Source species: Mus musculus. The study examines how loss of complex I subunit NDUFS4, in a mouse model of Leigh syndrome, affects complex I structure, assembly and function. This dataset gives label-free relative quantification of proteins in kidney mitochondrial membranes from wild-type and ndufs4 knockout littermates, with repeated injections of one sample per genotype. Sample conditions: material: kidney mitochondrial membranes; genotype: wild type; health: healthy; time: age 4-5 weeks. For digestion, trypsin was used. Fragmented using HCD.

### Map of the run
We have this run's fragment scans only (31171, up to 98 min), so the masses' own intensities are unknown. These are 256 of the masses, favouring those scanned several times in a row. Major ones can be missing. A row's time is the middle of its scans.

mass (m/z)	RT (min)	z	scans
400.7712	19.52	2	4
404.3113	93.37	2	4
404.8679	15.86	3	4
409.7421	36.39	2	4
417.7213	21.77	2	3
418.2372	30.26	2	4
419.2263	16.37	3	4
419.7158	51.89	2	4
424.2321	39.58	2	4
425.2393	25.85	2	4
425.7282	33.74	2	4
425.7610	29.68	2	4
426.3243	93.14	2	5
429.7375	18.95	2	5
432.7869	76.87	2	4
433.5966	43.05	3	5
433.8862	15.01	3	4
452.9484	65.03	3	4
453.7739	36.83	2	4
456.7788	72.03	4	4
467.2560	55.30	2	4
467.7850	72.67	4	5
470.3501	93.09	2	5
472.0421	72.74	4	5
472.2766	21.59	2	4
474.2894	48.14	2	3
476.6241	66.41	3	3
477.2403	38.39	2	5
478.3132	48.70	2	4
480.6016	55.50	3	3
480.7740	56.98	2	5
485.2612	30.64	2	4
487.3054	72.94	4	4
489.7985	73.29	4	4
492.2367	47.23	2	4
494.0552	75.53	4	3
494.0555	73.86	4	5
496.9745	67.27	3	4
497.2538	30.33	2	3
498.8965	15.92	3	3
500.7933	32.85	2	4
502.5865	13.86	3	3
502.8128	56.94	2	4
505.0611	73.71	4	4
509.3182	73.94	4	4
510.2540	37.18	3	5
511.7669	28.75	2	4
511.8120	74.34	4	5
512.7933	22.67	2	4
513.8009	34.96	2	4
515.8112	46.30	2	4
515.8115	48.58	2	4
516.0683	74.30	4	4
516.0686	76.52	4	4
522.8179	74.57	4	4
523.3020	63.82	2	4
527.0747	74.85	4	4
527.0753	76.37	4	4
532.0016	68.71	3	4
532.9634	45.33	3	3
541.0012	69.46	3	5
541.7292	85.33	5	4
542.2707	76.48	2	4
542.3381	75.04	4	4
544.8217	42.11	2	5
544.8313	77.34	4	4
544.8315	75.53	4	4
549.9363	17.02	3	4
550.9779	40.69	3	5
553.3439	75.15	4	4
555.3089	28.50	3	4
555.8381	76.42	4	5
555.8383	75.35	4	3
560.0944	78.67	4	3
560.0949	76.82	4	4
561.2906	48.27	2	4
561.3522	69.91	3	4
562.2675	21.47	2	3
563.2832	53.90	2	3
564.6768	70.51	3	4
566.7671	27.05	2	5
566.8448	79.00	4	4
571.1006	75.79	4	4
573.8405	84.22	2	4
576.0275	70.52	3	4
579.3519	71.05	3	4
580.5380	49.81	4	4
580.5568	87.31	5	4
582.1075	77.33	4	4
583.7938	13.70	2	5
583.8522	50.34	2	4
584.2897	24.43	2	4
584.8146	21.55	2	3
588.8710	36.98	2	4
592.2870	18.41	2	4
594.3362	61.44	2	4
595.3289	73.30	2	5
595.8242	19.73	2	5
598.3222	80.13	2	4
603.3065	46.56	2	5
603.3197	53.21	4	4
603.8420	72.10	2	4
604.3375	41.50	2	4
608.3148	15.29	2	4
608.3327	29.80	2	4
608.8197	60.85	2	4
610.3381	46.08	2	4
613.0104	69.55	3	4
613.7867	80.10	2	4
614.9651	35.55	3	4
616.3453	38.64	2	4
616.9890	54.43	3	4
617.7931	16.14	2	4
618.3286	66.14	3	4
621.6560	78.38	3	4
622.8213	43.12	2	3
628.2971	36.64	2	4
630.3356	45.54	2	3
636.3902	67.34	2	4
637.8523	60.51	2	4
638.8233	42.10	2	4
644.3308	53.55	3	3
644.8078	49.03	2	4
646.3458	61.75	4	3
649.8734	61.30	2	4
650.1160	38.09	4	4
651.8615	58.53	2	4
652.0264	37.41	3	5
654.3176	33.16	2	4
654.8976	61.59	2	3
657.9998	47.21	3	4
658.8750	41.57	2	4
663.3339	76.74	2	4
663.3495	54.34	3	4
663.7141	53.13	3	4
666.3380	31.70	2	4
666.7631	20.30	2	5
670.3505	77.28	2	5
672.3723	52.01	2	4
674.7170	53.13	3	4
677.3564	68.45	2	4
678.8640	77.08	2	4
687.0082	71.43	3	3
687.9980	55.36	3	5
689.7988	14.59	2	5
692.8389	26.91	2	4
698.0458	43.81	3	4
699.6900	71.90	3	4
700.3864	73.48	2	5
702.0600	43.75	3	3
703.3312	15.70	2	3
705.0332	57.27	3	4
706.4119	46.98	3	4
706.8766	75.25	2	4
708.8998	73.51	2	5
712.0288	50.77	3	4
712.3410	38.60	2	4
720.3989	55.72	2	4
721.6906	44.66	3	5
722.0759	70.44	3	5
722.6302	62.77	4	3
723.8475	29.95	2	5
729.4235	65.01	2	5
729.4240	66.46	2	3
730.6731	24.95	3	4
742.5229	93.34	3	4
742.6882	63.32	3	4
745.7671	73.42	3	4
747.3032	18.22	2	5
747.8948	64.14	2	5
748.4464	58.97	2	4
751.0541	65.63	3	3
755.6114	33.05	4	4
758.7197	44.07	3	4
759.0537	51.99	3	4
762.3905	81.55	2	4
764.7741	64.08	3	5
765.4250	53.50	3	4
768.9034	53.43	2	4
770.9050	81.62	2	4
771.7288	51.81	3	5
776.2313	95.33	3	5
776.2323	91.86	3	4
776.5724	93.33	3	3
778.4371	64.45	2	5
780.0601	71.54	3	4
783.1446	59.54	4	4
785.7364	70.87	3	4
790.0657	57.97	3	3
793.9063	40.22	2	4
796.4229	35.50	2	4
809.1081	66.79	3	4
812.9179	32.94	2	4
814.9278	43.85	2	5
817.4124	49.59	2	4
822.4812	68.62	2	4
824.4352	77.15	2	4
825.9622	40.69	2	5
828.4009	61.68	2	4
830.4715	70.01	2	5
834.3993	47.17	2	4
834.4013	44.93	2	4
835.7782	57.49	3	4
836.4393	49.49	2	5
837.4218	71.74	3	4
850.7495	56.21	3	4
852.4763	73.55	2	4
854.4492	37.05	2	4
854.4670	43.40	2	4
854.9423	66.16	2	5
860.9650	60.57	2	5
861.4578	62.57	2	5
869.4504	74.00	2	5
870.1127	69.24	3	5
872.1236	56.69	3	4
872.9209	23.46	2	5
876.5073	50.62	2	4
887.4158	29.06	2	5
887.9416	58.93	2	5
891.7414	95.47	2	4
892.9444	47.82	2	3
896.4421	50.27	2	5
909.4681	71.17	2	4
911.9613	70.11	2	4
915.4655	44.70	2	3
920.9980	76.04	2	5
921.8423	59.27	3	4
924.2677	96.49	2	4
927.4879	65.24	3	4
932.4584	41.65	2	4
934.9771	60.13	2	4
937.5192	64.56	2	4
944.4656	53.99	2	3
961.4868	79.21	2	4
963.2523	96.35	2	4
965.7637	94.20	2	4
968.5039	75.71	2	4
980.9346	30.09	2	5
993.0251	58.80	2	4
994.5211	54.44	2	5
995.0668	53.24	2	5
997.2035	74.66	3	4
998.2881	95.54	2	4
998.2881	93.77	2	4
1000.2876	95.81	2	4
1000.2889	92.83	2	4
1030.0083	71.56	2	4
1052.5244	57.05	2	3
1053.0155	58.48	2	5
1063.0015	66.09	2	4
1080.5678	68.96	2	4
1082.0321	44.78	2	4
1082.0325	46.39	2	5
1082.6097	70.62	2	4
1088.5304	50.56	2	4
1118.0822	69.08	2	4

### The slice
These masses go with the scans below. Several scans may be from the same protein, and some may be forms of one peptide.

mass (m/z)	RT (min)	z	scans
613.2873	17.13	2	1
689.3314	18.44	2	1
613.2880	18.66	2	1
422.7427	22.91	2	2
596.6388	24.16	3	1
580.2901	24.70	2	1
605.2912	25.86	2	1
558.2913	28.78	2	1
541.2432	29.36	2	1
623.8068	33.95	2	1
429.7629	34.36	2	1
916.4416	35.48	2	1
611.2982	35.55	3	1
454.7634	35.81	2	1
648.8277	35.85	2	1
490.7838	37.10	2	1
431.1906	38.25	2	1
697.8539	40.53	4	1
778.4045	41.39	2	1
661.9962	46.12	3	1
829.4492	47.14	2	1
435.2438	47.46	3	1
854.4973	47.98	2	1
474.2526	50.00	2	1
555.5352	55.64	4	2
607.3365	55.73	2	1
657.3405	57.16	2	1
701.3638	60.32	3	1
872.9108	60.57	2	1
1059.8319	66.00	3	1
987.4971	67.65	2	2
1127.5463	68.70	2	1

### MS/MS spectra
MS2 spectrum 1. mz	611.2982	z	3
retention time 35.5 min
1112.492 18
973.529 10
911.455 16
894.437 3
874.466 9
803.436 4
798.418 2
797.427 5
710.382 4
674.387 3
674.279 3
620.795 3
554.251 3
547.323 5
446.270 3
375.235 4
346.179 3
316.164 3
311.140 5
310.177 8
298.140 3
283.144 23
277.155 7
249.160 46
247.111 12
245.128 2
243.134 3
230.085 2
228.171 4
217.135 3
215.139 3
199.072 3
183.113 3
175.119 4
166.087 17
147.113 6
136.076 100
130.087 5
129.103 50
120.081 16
Marked peaks: y1 +K (147.113), y2 +Y (310.177), y4 +DE (554.251), y9 (1112.492), y10^2 +K (620.795), b2 +YL (277.155), y1-H2O (129.103), y1-NH3 (130.087), a2 (249.160), int. LE-CO (215.139), int. PF-CO (217.135), int. VK (228.171), int. LE (243.134), int. PF (245.128), int. PFA (316.164), int. PFANED (674.279), imm. F (120.081), imm. Y (136.076)
ID: YLESVKPFANEDEYK [very likely, 90%]
Source protein: Peroxisomal carnitine O-octanoyltransferase (Crot, Q9DC50)

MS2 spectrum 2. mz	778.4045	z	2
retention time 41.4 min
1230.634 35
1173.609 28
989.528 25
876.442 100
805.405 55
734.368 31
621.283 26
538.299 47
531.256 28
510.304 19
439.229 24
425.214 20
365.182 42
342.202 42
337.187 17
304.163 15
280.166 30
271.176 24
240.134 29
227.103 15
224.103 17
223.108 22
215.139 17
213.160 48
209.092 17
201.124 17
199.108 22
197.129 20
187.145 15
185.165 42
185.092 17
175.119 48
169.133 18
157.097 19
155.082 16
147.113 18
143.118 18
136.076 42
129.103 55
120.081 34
Marked peaks: y1 +R (175.119), y2 +E (304.163), y5 +TSE (621.283), y6 +L (734.368), y7 +A (805.405), y8 +A (876.442), y9 +I (989.528), y11 +PS (1173.609), y12 +G (1230.634), b2 +EP (227.103), b2-H2O (209.092), b4-H2O (365.182), a2 (199.108)
ID: EPVGPSIAALTSEER [near certain, 99%]
Source protein: Peroxisomal carnitine O-octanoyltransferase (Crot, Q9DC50)

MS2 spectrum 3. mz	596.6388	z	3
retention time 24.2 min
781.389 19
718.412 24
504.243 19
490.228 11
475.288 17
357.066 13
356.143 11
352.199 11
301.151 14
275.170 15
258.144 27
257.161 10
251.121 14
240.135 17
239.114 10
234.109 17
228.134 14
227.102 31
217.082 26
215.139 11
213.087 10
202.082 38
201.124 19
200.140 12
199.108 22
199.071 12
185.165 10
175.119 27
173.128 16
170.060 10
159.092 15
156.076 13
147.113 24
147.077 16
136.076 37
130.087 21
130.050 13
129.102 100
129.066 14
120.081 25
Marked peaks: y1 +K (147.113), y2 +Q (275.170), y4 +TV (475.288), y7 +GSV (718.412), y1-H2O (129.102), y1-NH3 (130.087), y2-H2O (257.161), y2-NH3 (258.144)
ID: QESEKPEELGSVTVQK [very likely, 90%]
Source protein: Mitochondrial carrier homolog 2 (Mtch2, Q791V5)

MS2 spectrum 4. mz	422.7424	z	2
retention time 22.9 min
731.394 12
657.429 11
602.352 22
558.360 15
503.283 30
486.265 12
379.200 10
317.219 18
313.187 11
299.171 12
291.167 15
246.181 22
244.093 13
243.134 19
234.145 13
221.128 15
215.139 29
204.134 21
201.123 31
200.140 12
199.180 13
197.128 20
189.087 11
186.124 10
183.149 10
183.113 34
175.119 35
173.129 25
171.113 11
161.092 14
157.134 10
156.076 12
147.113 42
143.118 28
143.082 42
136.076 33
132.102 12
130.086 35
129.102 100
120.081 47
Marked peaks: y1 +K (147.113), y2 +V (246.181), y5 +NEI (602.352), y6 +E (731.394), b2 +LE (243.134), y1-H2O (129.102), y1-NH3 (130.086), a2 (215.139)
ID: LENEIVK [very likely, 85%]; or IEDQIVK [long shot, 10%]
Different peptides fit this precursor.
Source protein: 480-kDa ankyrinG (Ank3, W6PPR4)

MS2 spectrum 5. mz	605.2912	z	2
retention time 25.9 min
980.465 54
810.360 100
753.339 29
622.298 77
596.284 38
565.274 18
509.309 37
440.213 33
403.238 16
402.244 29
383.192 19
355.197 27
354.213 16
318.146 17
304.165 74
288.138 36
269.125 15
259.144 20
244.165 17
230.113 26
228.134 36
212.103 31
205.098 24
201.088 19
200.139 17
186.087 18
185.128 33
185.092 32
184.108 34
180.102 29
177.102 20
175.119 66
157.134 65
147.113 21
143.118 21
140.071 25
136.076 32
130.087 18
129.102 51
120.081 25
Marked peaks: y1 +R (175.119), y5 (565.274), y6 +G (622.298), y7 +M (753.339), y8 +G (810.360), y10 +GL (980.465), b2 +QT (230.113), b2-H2O (212.103), b3-H2O (269.125), b4-NH3 (383.192), b5-NH3 (440.213), a3 (259.144), parent-H2O^2 (596.284), int. GLG (228.134)
ID: QTGLGMGSTMAR [near certain, 99%]
Source protein: Solute carrier family 22 member 6 (Slc22a6, Q8VC69)

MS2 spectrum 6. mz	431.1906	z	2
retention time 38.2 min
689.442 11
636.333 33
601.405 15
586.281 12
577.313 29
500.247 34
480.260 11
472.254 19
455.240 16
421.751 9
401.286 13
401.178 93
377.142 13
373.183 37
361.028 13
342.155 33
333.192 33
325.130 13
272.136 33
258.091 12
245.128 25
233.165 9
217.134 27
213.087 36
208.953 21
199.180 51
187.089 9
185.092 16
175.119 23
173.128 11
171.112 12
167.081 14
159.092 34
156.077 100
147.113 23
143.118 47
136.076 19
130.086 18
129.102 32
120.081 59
Marked peaks: y1 +H (156.077), y2 +W (342.155), y3 +L (455.240), y4 +M (586.281), b3-H2O (258.091), imm. W (159.092)
ID: GSMMLWH [near certain, 98%]
Source protein: Peroxisomal carnitine O-octanoyltransferase (Crot, Q9DC50)

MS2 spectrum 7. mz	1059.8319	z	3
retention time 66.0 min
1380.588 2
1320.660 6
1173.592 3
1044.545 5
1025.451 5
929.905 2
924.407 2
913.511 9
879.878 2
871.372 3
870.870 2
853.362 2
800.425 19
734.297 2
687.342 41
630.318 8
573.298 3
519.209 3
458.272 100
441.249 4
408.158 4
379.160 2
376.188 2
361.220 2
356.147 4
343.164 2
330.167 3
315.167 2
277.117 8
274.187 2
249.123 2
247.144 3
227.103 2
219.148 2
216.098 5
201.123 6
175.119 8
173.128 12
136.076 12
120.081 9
Marked peaks: y1 +R (175.119), y2 +V (274.187), y3 +S (361.220), y4 +P (458.272), y5 +D (573.298), y6 +G (630.318), y7 +G (687.342), y8 +L (800.425), y9 +L (913.511), y10 +M (1044.545), y11 +E (1173.592), y12 +F (1320.660), b2 +SI (201.123), b3 +E (330.167), b8 (853.362), b9 +A (924.407), b10 +T (1025.451), b13 +PEE (1380.588), b16^2 +YSQ (879.878), y4-NH3 (441.249), b16-H2O^2 (870.870), a2 (173.128), int. SQ (216.098), int. VF-CO (219.148), int. PE (227.103), int. VF (247.144), int. FE-CO (249.123), int. FE (277.117), int. SQV (315.167), int. LGGD (343.164), int. PEE (356.147), int. VFE (376.188), int. YSQ (379.160), int. FEM (408.158), int. PEEY (519.209), int. PEEYSQ (734.297), imm. F (120.081), imm. Y (136.076), b16-H2O^2 13C (871.372)
ID: SIEDSSPHATPEEYSQVFEMLLGGDPSVR [near certain, 99%]
Source protein: Peroxisomal carnitine O-octanoyltransferase (Crot, Q9DC50)

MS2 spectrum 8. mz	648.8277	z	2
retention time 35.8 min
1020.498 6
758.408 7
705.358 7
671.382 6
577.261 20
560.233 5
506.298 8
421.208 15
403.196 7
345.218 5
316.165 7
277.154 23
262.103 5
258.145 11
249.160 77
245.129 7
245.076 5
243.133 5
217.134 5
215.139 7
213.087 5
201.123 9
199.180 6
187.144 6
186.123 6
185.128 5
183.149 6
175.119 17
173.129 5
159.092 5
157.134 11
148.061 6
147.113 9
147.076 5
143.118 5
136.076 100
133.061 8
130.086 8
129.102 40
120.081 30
Marked peaks: y1 +E (148.061), y2 +N (262.103), y5 +PFA (577.261), y6 +K (705.358), y9 +ESV (1020.498), b2 +YL (277.154), y2-NH3 (245.076), y5-NH3 (560.233), a2 (249.160), int. LE-CO (215.139), int. PF-CO (217.134), int. LE (243.133), int. PF (245.129), int. PFA (316.165), imm. F (120.081), imm. Y (136.076)
ID: YLESVKPFANE [near certain, 99%]
Source protein: Peroxisomal carnitine O-octanoyltransferase (Crot, Q9DC50)

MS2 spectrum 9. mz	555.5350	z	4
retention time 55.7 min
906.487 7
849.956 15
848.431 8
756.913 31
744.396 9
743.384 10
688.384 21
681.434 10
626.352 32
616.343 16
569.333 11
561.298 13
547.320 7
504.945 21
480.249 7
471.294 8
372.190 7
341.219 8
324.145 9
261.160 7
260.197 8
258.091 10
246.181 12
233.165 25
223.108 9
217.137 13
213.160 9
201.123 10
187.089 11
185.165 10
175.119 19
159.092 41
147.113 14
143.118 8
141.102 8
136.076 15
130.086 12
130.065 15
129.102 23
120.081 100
Marked peaks: y1 +R (175.119), y10^2 (688.384), y11^2 +H (756.913), y11^3 (504.945), y12^2 +W (849.956), y13^2 +L (906.487), b3-H2O (258.091), imm. Y (136.076), imm. W (159.092)
ID: GSMMLWHNLNYWQLLRR at M+1 [very likely, 90%]
Source protein: Peroxisomal carnitine O-octanoyltransferase (Crot, Q9DC50)

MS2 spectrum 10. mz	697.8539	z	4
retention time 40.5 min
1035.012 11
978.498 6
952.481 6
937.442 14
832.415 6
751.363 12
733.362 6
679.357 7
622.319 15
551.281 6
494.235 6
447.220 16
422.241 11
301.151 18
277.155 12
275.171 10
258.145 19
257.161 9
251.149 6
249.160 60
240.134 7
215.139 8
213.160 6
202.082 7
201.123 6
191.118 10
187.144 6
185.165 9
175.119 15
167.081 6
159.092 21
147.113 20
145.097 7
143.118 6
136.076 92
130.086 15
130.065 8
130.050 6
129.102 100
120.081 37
Marked peaks: y1 +K (147.113), y2 +Q (275.171), y17^2 (1035.012), b2 +YL (277.155), y1-H2O (129.102), y1-NH3 (130.086), y2-H2O (257.161), y2-NH3 (258.145), a2 (249.160), int. IV-CO (185.165), int. IV (213.160), imm. F (120.081), imm. Y (136.076)
ID: YLESVKPFAN[+0.9840]EDEYKKTEEIVQK [toss-up, 45%]
Source protein: Peroxisomal carnitine O-octanoyltransferase (Crot, Q9DC50), if the peptide is right

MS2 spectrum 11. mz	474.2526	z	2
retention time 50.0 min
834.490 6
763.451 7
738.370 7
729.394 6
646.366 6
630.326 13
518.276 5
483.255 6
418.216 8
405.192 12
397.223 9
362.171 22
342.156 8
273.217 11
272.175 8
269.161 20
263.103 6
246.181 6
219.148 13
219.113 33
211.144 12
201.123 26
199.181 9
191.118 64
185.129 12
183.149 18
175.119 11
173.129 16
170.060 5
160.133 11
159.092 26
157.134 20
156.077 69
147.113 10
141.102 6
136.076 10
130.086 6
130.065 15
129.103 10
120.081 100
Marked peaks: y1 +H (156.077), y2 +L (269.161), y4 +DV (483.255), y5 +F (630.326), y6 +V (729.394), b2 +AF (219.113), a2 (191.118), int. FD (263.103), int. VFD (362.171), imm. F (120.081)
ID: AFVFDVLH [near certain, 99%]
Source protein: Peroxisomal carnitine O-octanoyltransferase (Crot, Q9DC50)

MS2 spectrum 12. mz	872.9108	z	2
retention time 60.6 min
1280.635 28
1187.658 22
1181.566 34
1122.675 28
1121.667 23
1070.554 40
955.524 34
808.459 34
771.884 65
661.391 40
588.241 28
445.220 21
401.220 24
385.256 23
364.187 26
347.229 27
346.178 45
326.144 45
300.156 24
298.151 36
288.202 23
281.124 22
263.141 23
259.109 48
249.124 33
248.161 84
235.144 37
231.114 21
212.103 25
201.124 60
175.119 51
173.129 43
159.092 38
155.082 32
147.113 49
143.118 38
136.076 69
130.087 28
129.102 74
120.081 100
Marked peaks: y1 +K (147.113), y2 +T (248.161), y3 +V (347.229), y6 +SNL (661.391), y7 +F (808.459), y8 +F (955.524), y9 +D (1070.554), y14^2 (771.884), y1-H2O (129.102), y1-NH3 (130.087), int. PGG (212.103), int. PGGN (326.144), int. PGGNFD (588.241), imm. F (120.081)
ID: DSPGGNFDFFSNLVTK [near certain, 99%]
Source protein: Epimerase family protein SDR39U1 (Sdr39u1, Q5M8N4)

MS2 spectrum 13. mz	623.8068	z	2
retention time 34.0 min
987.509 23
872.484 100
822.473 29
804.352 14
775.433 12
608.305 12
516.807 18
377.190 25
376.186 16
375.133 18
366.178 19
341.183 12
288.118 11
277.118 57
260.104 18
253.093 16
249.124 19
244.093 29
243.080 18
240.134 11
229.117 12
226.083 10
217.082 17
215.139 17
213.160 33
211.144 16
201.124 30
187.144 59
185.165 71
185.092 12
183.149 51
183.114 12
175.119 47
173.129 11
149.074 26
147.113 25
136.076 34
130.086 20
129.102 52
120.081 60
Marked peaks: y1 +R (175.119), y7 (775.433), y8 +P (872.484), y9 +D (987.509), b2 +MQ (260.104), b3 +D (375.133), b2-NH3 (243.080)
ID: MQDPSASLLER [likely, 75%]
Source protein: Peroxisomal carnitine O-octanoyltransferase (Crot, Q9DC50), if the peptide is right

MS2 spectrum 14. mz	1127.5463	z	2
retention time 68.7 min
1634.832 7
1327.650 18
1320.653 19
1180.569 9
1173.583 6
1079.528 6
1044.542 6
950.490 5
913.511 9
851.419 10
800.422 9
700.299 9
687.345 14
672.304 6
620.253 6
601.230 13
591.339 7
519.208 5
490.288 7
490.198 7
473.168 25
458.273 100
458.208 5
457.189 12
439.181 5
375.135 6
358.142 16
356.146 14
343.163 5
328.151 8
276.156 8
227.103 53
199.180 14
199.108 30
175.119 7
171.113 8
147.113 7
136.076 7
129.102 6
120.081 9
Compared with scan 7, this peptide measures about 923.40 Da lighter. Recurring here: that scan's y1, y4, y7, y8, y9, y10, y11 and y12. Moved by the same mass: that scan's b13 to 457.189 (b4 here).
Marked peaks: y1 +R (175.119), y4 +PSV (458.273), y7 +GGD (687.345), y8 +L (800.422), y9 +L (913.511), y10 +M (1044.542), y11 +E (1173.583), y12 +F (1320.653), y15 +SQV (1634.832), b2 +TP (199.108), b3 +E (328.151), b4 +E (457.189), b5 +Y (620.253), b4-H2O (439.181), a2 (171.113), int. PE (227.103), int. LGGD (343.163), int. PEE (356.146), int. PEEY (519.208), imm. F (120.081), imm. Y (136.076)
ID: TPEEYSQVFEMLLGGDPSVR [very likely, 90%]
Source protein: Peroxisomal carnitine O-octanoyltransferase (Crot, Q9DC50)

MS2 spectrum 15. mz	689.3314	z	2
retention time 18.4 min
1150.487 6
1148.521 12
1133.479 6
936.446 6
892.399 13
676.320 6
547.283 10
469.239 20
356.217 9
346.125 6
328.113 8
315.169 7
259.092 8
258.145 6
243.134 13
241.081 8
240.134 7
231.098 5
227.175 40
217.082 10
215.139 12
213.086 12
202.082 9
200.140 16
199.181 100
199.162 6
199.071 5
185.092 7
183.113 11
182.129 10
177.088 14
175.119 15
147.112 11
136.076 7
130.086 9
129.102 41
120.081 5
Marked peaks: none made
ID: unknown

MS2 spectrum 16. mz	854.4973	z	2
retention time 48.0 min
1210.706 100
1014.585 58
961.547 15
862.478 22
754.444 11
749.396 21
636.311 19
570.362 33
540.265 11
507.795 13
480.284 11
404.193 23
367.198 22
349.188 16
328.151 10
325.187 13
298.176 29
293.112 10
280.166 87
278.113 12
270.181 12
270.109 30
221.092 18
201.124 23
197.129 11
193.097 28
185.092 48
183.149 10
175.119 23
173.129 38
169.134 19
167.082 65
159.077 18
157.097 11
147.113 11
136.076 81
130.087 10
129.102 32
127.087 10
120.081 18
Marked peaks: y1 +K (147.113), y9 (1014.585), y9^2 (507.795), y11 +PV (1210.706), y14^2 +PSL (754.444), b2 +SL (201.124), b3 +P (298.176), y1-H2O (129.102), y1-NH3 (130.087), b3-H2O (280.166), b4-H2O (367.198), b5-H2O (480.284), a2 (173.129), a3 (270.181), int. PS-CO (157.097), int. PS-H2O (167.082), int. PV-CO (169.134), int. PS (185.092), int. PV (197.129), int. PALEE (540.265)
ID: SLPSLPVPALEESLKK [very likely, 90%]
Source protein: Peroxisomal carnitine O-octanoyltransferase (Crot, Q9DC50)

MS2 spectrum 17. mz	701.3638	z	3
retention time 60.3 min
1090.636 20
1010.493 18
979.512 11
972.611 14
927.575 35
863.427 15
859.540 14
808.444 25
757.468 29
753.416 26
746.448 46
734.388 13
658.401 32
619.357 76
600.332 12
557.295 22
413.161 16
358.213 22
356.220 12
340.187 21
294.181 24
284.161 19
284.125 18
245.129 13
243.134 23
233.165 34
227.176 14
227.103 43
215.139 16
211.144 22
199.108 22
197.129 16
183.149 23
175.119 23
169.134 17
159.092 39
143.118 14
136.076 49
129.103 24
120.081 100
Marked peaks: y1 +R (175.119), y5 (619.357), y6 +D (734.388), y7 +E (863.427), y8 +F (1010.493), b5 (557.295), b7 +PV (753.416), b9 +PE (979.512), int. PVP (294.181), int. PEL (340.187), int. PLF (358.213), imm. F (120.081)
ID: KEEGLPVPELFEDPLFSR [very likely, 90%]
Source protein: Peroxisomal carnitine O-octanoyltransferase (Crot, Q9DC50)

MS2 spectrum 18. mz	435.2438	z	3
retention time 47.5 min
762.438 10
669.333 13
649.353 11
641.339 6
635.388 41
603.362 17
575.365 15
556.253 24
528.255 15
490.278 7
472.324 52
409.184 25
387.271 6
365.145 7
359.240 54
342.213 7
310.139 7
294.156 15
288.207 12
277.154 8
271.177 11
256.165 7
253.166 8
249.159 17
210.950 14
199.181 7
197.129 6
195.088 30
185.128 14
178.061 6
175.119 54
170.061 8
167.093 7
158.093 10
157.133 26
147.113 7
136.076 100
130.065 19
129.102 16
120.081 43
Marked peaks: y1 +R (175.119), y2 +L (288.207), y3 +A (359.240), y4 +L (472.324), y5 +Y (635.388), b2 +GH (195.088), b3 +V (294.156), b4 +D (409.184), b5 +F (556.253), b6 +I (669.333), y1-NH3 (158.093), y2-NH3 (271.177), y3-NH3 (342.213), a2 (167.093), a5 (528.255), a6 (641.339), int. LA-CO (157.133), int. LA (185.128), int. IY-CO (249.159), int. IY (277.154), imm. F (120.081), imm. Y (136.076)
ID: GHVDFIYLALR [near certain, 99%]
Source protein: Evolutionarily conserved signaling intermediate in Toll pathway, mitochondrial (Ecsit, Q9QZH6)
Likely co-fragmented peptide: LRYGLLAAILGDKTTK, 4+, precursor 434.01. Ions: y1 (147.113), b4 (490.278), b5 (603.362), y6 (649.353), y7 (762.438)

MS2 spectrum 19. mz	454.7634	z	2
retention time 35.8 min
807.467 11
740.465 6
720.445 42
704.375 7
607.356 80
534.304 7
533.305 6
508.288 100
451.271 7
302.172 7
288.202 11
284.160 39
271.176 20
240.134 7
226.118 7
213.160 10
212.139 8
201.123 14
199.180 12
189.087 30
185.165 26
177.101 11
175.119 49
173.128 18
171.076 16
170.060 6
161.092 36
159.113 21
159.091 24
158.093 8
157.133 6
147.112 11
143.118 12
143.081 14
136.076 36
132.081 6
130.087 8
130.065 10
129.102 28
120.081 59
Marked peaks: y1 +R (175.119), y2 +L (288.202), y3 +Y (451.271), y4 +G (508.288), y5 +V (607.356), y6 +L (720.445), y7 +S (807.467), b2 +TS (189.087), b3 +L (302.172), y1-NH3 (158.093), y2-NH3 (271.176), b2-H2O (171.076), b3-H2O (284.160), a2 (161.092), int. SL-CO (173.128), int. LV-CO (185.165), int. SL (201.123), int. LV (213.160), imm. Y (136.076)
ID: TSLVGYLR [near certain, 99%]
Source protein: Peroxisomal carnitine O-octanoyltransferase (Crot, Q9DC50)

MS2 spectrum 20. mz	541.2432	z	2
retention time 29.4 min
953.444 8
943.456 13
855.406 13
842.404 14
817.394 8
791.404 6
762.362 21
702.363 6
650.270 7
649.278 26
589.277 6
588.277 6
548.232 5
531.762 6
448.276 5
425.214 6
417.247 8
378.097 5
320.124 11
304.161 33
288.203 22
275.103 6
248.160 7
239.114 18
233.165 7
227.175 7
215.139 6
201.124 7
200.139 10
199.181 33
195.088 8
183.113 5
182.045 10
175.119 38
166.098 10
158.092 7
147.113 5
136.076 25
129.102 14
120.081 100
Marked peaks: y1 +R (175.119), y2 +E (304.161), y4 +ED (548.232), y5 +T (649.278), y6 +L (762.362), b3 +DGF (320.124), y1-NH3 (158.092), int. LT (215.139), imm. F (120.081)
ID: DGFLTEDER [near certain, 99%]
Source protein: Collectrin (Cltrn, Q9ESG4)

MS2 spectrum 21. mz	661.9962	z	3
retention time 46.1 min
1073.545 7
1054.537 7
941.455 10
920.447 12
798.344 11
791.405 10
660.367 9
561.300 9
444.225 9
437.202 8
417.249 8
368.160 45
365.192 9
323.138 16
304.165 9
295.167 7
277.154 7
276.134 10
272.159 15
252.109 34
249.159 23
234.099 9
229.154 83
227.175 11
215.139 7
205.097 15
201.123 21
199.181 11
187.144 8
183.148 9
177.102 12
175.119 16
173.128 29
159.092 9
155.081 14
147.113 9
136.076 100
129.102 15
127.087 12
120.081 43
Marked peaks: y2 +PL (229.154), y9 (1073.545), b3 +GGH (252.109), b4 +I (365.192), b8 (798.344), b3-H2O (234.099), imm. F (120.081)
ID: GGHINDGFLTEDERLTPL [very likely, 90%]
Source protein: Collectrin (Cltrn, Q9ESG4)

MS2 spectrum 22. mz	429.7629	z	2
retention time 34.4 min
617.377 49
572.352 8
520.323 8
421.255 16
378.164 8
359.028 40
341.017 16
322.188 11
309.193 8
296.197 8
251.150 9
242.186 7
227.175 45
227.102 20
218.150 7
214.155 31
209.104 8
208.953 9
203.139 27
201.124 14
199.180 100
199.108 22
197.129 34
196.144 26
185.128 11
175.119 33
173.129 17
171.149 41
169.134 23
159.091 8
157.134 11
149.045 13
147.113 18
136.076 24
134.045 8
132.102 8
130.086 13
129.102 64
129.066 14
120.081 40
Marked peaks: y1 +R (175.119), y2 +F (322.188), y3 +V (421.255), y4 +V (520.323), y5 +P (617.377), y5^2 (309.193), a2 (214.155), int. PVV (296.197), imm. F (120.081)
ID: QIPVVFR [near certain, 99%]
Source protein: Evolutionarily conserved signaling intermediate in Toll pathway, mitochondrial (Ecsit, Q9QZH6)

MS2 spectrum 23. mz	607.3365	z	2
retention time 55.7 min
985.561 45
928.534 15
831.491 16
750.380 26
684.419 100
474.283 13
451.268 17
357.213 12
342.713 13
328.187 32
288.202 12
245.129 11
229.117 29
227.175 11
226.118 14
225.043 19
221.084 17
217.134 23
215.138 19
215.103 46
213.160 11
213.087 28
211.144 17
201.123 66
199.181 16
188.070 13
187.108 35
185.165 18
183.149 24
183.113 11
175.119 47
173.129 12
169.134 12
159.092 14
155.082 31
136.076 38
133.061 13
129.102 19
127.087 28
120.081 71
Marked peaks: y1 +R (175.119), y2 +L (288.202), y3 +W (474.283), y5 +PL (684.419), y5^2 (342.713), y6 +F (831.491), y7 +P (928.534), y8 +G (985.561), b2 +VE (229.117), a2 (201.123), int. GP-CO (127.087), int. GP (155.082), int. PL-CO (183.149), int. PL (211.144), int. PF-CO (217.134), int. PF (245.129), imm. F (120.081), imm. W (159.092)
ID: VEGPFPLWLR [very likely, 90%]
Source protein: Evolutionarily conserved signaling intermediate in Toll pathway, mitochondrial (Ecsit, Q9QZH6)

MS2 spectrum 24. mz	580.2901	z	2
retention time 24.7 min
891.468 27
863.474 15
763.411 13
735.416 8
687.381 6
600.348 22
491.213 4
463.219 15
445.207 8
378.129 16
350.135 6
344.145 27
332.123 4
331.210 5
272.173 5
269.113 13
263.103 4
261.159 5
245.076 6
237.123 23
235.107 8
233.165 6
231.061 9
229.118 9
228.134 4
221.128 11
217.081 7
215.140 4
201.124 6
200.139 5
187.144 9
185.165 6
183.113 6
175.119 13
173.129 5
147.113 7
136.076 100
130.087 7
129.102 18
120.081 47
Marked peaks: y2 +YS (269.113), b6 (600.348), b7 +Y (763.411), b8 +Q (891.468), a7 (735.416), a8 (863.474), imm. Y (136.076)
ID: RTLATGYQYS [toss-up, 55%]
Source protein: Epimerase family protein SDR39U1 (Sdr39u1, Q5M8N4), if the peptide is right

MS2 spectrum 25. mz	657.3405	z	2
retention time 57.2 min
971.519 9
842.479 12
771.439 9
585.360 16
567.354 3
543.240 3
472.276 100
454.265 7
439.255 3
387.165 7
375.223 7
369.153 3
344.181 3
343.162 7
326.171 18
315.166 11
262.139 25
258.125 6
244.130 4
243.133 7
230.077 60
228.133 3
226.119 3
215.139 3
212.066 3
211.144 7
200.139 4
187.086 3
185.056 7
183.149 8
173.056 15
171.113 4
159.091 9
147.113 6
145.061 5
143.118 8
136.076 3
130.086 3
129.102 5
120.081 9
Marked peaks: y1 +K (147.113), y2 +D (262.139), y3 +L (375.223), y4 +P (472.276), y5 +L (585.360), y6 +W (771.439), y7 +A (842.479), y8 +E (971.519), b2 +DG (173.056), b3 +G (230.077), b4 +L (343.162), b6 +EA (543.240), y1-H2O (129.102), y1-NH3 (130.086), y2-H2O (244.130), y4-H2O (454.265), y5-H2O (567.354), b3-H2O (212.066), a2 (145.061), a4 (315.166), int. GL-CO (143.118), int. GL (171.113), int. LP-CO (183.149), int. LP (211.144), int. LE-CO (215.139), int. GGL (228.133), int. LE (243.133), int. AW (258.125), int. PLD (326.171), int. EAW-H2O (369.153), int. EAW (387.165), int. LPLD (439.255), imm. W (159.091)
ID: DGGLEAWLPLDK [near certain, 99%]
Source protein: Solute carrier family 22 member 6 (Slc22a6, Q8VC69)

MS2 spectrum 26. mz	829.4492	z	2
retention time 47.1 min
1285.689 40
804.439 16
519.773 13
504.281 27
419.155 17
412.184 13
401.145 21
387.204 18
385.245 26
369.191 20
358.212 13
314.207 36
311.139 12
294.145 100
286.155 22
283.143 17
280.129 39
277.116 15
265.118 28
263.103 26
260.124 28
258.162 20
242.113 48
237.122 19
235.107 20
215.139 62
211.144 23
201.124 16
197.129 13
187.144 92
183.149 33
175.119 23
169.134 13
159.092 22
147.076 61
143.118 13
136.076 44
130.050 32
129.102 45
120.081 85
Marked peaks: y1 +R (175.119), y7 (804.439), y12 (1285.689), b3 +SAT (260.124), b3-H2O (242.113), imm. Y (136.076)
ID: SATIPGDVLYIAGQPR [toss-up, 55%]
Source protein: Integrin alpha-1 (Itga1, Q3V3R4), if the peptide is right

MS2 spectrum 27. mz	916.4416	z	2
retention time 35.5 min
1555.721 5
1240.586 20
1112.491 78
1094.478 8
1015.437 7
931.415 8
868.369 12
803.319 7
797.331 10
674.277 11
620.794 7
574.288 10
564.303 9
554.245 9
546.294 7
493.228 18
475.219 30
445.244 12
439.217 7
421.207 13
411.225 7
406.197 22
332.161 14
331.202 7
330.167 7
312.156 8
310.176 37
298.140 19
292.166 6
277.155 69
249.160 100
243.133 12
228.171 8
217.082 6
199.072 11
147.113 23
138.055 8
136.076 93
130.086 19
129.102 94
The same neutral mass as scan 1, in a different charge state and at about the same time. Shared peaks include scan 1's b2, y1, y2, y4, y9 and y10^2.
Marked peaks: y1 +K (147.113), y2 +Y (310.176), y3 +E (439.217), y4 +D (554.245), y6 +NE (797.331), y7 +A (868.369), y8 +F (1015.437), y9 +P (1112.491), y10 +K (1240.586), y10^2 (620.794), y13 +ESV (1555.721), b2 +YL (277.155), b3 +E (406.197), b4 +S (493.228), y1-H2O (129.102), y1-NH3 (130.086), y2-H2O (292.166), y3-H2O (421.207), y9-H2O (1094.478), b4-H2O (475.219), b5-H2O (574.288), a2 (249.160), int. ES-H2O (199.072), int. ES (217.082), int. VK (228.171), int. LE (243.133), int. LES-H2O (312.156), int. LES (330.167), int. PFANED (674.277), imm. Y (136.076)
ID: YLESVKPFANEDEYK [near certain, 99%]
Source protein: Peroxisomal carnitine O-octanoyltransferase (Crot, Q9DC50)

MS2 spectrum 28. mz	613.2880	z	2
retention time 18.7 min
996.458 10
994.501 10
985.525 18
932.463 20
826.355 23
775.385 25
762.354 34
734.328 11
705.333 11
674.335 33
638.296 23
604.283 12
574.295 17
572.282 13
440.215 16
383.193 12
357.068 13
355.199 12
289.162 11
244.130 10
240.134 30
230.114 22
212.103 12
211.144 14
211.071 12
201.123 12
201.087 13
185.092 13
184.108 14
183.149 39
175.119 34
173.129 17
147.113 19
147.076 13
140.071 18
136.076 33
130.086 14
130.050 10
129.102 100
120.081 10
Against scan 5, this peptide measures about 15.99 Da heavier. Recurring here: that scan's b2 and y1. Moved by the same mass: scan 5's y6 to 638.296, y8 to 826.355, y10 to 996.458.
Marked peaks: y1 +R (175.119), y6 (638.296), y8 +GM (826.355), y10 +GL (996.458), b2 +QT (230.114), y6-CH4SO (574.295), y7-CH4SO (705.333), y8-CH4SO (762.354), y10-CH4SO (932.463), b2-H2O (212.103), b4-NH3 (383.193), b5-NH3 (440.215), parent-H2O^2 (604.283)
ID: QTGLGMGSTM[+15.9949]AR [very likely, 85%]
Source protein: Solute carrier family 22 member 6 (Slc22a6, Q8VC69)

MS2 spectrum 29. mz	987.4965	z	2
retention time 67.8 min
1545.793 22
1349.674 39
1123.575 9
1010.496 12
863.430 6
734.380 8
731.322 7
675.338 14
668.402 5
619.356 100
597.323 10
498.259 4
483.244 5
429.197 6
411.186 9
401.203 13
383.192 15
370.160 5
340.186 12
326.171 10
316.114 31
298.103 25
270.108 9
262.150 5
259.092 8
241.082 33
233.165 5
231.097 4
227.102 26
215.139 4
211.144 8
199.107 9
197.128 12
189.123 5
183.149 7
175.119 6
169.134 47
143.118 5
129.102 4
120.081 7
Compared with scan 17, the neutral mass is about 128.09 Da lighter. Recurring here: that scan's y1, y5, y6, y7 and y8. Shifted by that mass: that scan's b5 to 429.197 (b4 here).
Marked peaks: y1 +R (175.119), y2 +S (262.150), y5 +PLF (619.356), y6 +D (734.380), y7 +E (863.430), y8 +F (1010.496), y9 +L (1123.575), y11 +PE (1349.674), y11^2 (675.338), y13 +PV (1545.793), b2 +EE (259.092), b3 +G (316.114), b4 +L (429.197), b2-H2O (241.082), b3-H2O (298.103), b4-H2O (411.186), a2 (231.097), a4 (401.203), int. PV-CO (169.134), int. LP-CO (183.149), int. PV (197.128), int. PE-CO (199.107), int. LP (211.144), int. PE (227.102), int. VPE (326.171), int. PEL (340.186), int. PELFED (731.322), imm. F (120.081)
ID: EEGLPVPELFEDPLFSR [near certain, 99%]
Source protein: Peroxisomal carnitine O-octanoyltransferase (Crot, Q9DC50)

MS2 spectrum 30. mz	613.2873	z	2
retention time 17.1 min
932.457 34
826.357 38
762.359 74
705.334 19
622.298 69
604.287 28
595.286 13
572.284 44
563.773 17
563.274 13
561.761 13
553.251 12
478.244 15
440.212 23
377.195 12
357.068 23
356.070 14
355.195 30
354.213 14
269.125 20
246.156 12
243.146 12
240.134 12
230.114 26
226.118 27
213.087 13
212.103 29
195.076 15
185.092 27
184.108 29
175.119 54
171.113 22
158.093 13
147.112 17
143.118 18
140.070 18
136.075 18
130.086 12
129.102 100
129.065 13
The same precursor as scan 28, but 2 min earlier. A modification may sit on another residue here, which would move the fragments between the two sites. The peaks in common include scan 28's b2, y1 and y8.
Marked peaks: y1 +R (175.119), y2 +A (246.156), y3 +M (377.195), y4 +T (478.244), y6 +GS (622.298), y8 +GM[+15.9949] (826.357), b2 +QT (230.114), y1-NH3 (158.093), y7-CH4SO (705.334), y8-CH4SO (762.359), y10-CH4SO (932.457), b2-H2O (212.103), b2-NH3 (213.087), b3-H2O (269.125), b5-NH3 (440.212)
ID: QTGLGM[+15.9949]GSTMAR [near certain, 99%]
Source protein: Solute carrier family 22 member 6 (Slc22a6, Q8VC69)

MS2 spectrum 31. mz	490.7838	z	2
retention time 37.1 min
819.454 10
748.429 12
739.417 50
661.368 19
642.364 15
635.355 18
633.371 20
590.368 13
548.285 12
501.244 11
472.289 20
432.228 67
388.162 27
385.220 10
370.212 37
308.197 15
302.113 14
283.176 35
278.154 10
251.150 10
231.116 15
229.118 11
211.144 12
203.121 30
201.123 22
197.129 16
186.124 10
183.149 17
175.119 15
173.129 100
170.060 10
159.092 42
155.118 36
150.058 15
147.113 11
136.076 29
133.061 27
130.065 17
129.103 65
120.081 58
Marked peaks: y1 +M (150.058), y2 +K (278.154), y4 +PG (432.228), y6 +PL (642.364), y7 +P (739.417), y7^2 (370.212)
ID: GALPPLPGKM [near certain, 99%]
Source protein: Mitochondrial import receptor subunit TOM22 homolog (Tomm22, Q9CPQ3)

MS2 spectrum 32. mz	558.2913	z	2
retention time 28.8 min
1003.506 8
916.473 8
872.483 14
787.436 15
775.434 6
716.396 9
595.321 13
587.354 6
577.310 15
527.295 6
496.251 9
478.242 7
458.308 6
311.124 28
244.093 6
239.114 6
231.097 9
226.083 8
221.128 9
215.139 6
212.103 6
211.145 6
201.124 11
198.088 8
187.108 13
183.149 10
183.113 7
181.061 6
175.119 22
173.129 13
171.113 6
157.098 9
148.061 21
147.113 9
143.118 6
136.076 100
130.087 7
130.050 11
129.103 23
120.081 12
Marked peaks: y1 +R (175.119), y7 (775.434), y8 +P (872.483), b2 +QD (244.093), b2-H2O (226.083)
ID: QDPSASLLER [toss-up, 60%]
Source protein: Peroxisomal carnitine O-octanoyltransferase (Crot, Q9DC50), if the peptide is right

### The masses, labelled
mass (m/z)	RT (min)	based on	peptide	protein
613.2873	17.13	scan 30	QTGLGM[+15.9949]GSTMAR	Slc22a6
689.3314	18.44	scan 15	unknown	-
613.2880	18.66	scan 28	QTGLGMGSTM[+15.9949]AR	Slc22a6
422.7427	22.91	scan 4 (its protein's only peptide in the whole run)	LENEIVK	Ank3 (rests on one peptide)
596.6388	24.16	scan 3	QESEKPEELGSVTVQK	Mtch2
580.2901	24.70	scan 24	RTLATGYQYS (uncertain)	Sdr39u1, if the peptide is right
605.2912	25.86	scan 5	QTGLGMGSTMAR	Slc22a6
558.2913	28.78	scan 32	QDPSASLLER (uncertain)	Crot, if the peptide is right
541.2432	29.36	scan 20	DGFLTEDER	Cltrn
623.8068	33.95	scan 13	MQDPSASLLER (uncertain)	Crot, if the peptide is right
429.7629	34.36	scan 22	QIPVVFR	Ecsit
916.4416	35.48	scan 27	YLESVKPFANEDEYK	Crot
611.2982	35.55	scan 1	YLESVKPFANEDEYK	Crot
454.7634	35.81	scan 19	TSLVGYLR	Crot
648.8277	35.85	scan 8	YLESVKPFANE	Crot
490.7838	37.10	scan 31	GALPPLPGKM	Tomm22
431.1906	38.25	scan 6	GSMMLWH	Crot
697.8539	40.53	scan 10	YLESVKPFAN[+0.9840]EDEYKKTEEIVQK (only a guess)	Crot, if the peptide is right
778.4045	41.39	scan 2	EPVGPSIAALTSEER	Crot
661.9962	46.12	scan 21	GGHINDGFLTEDERLTPL	Cltrn
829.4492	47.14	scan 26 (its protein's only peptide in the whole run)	SATIPGDVLYIAGQPR (uncertain)	Itga1, if the peptide is right (rests on one peptide)
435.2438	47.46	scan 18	GHVDFIYLALR	Ecsit
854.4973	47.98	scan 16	SLPSLPVPALEESLKK	Crot
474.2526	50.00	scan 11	AFVFDVLH	Crot
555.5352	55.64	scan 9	GSMMLWHNLNYWQLLRR at M+1	Crot
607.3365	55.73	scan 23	VEGPFPLWLR	Ecsit
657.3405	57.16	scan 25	DGGLEAWLPLDK	Slc22a6
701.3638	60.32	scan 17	KEEGLPVPELFEDPLFSR	Crot
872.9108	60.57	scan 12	DSPGGNFDFFSNLVTK	Sdr39u1
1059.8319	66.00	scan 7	SIEDSSPHATPEEYSQVFEMLLGGDPSVR	Crot
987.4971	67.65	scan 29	EEGLPVPELFEDPLFSR	Crot
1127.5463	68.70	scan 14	TPEEYSQVFEMLLGGDPSVR	Crot

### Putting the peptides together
- Scans 1, 2, 6, 7, 8, 9, 11, 14, 16, 17, 19, 27 and 29: 12 peptides of Peroxisomal carnitine O-octanoyltransferase (Crot, Q9DC50). These scans cover residues 19-49, 125-141, 200-207, 231-245, 277-305, 515-532 and 543-550 of its 612 residues. Scans 10, 13 and 32 may belong here too.
- Scans 5, 25, 28 and 30: 2 peptides of Solute carrier family 22 member 6 (Slc22a6, Q8VC69). These scans cover residues 60-71 and 449-460 of its 545 residues.
- Scans 18, 22 and 23: 3 peptides of Evolutionarily conserved signaling intermediate in Toll pathway, mitochondrial (Ecsit, Q9QZH6). These scans cover residues 105-115, 287-296 and 386-392 of its 435 residues.
- Scans 20 and 21: 2 peptides of Collectrin (Cltrn, Q9ESG4). These scans cover residues 205-222 of its 222 residues.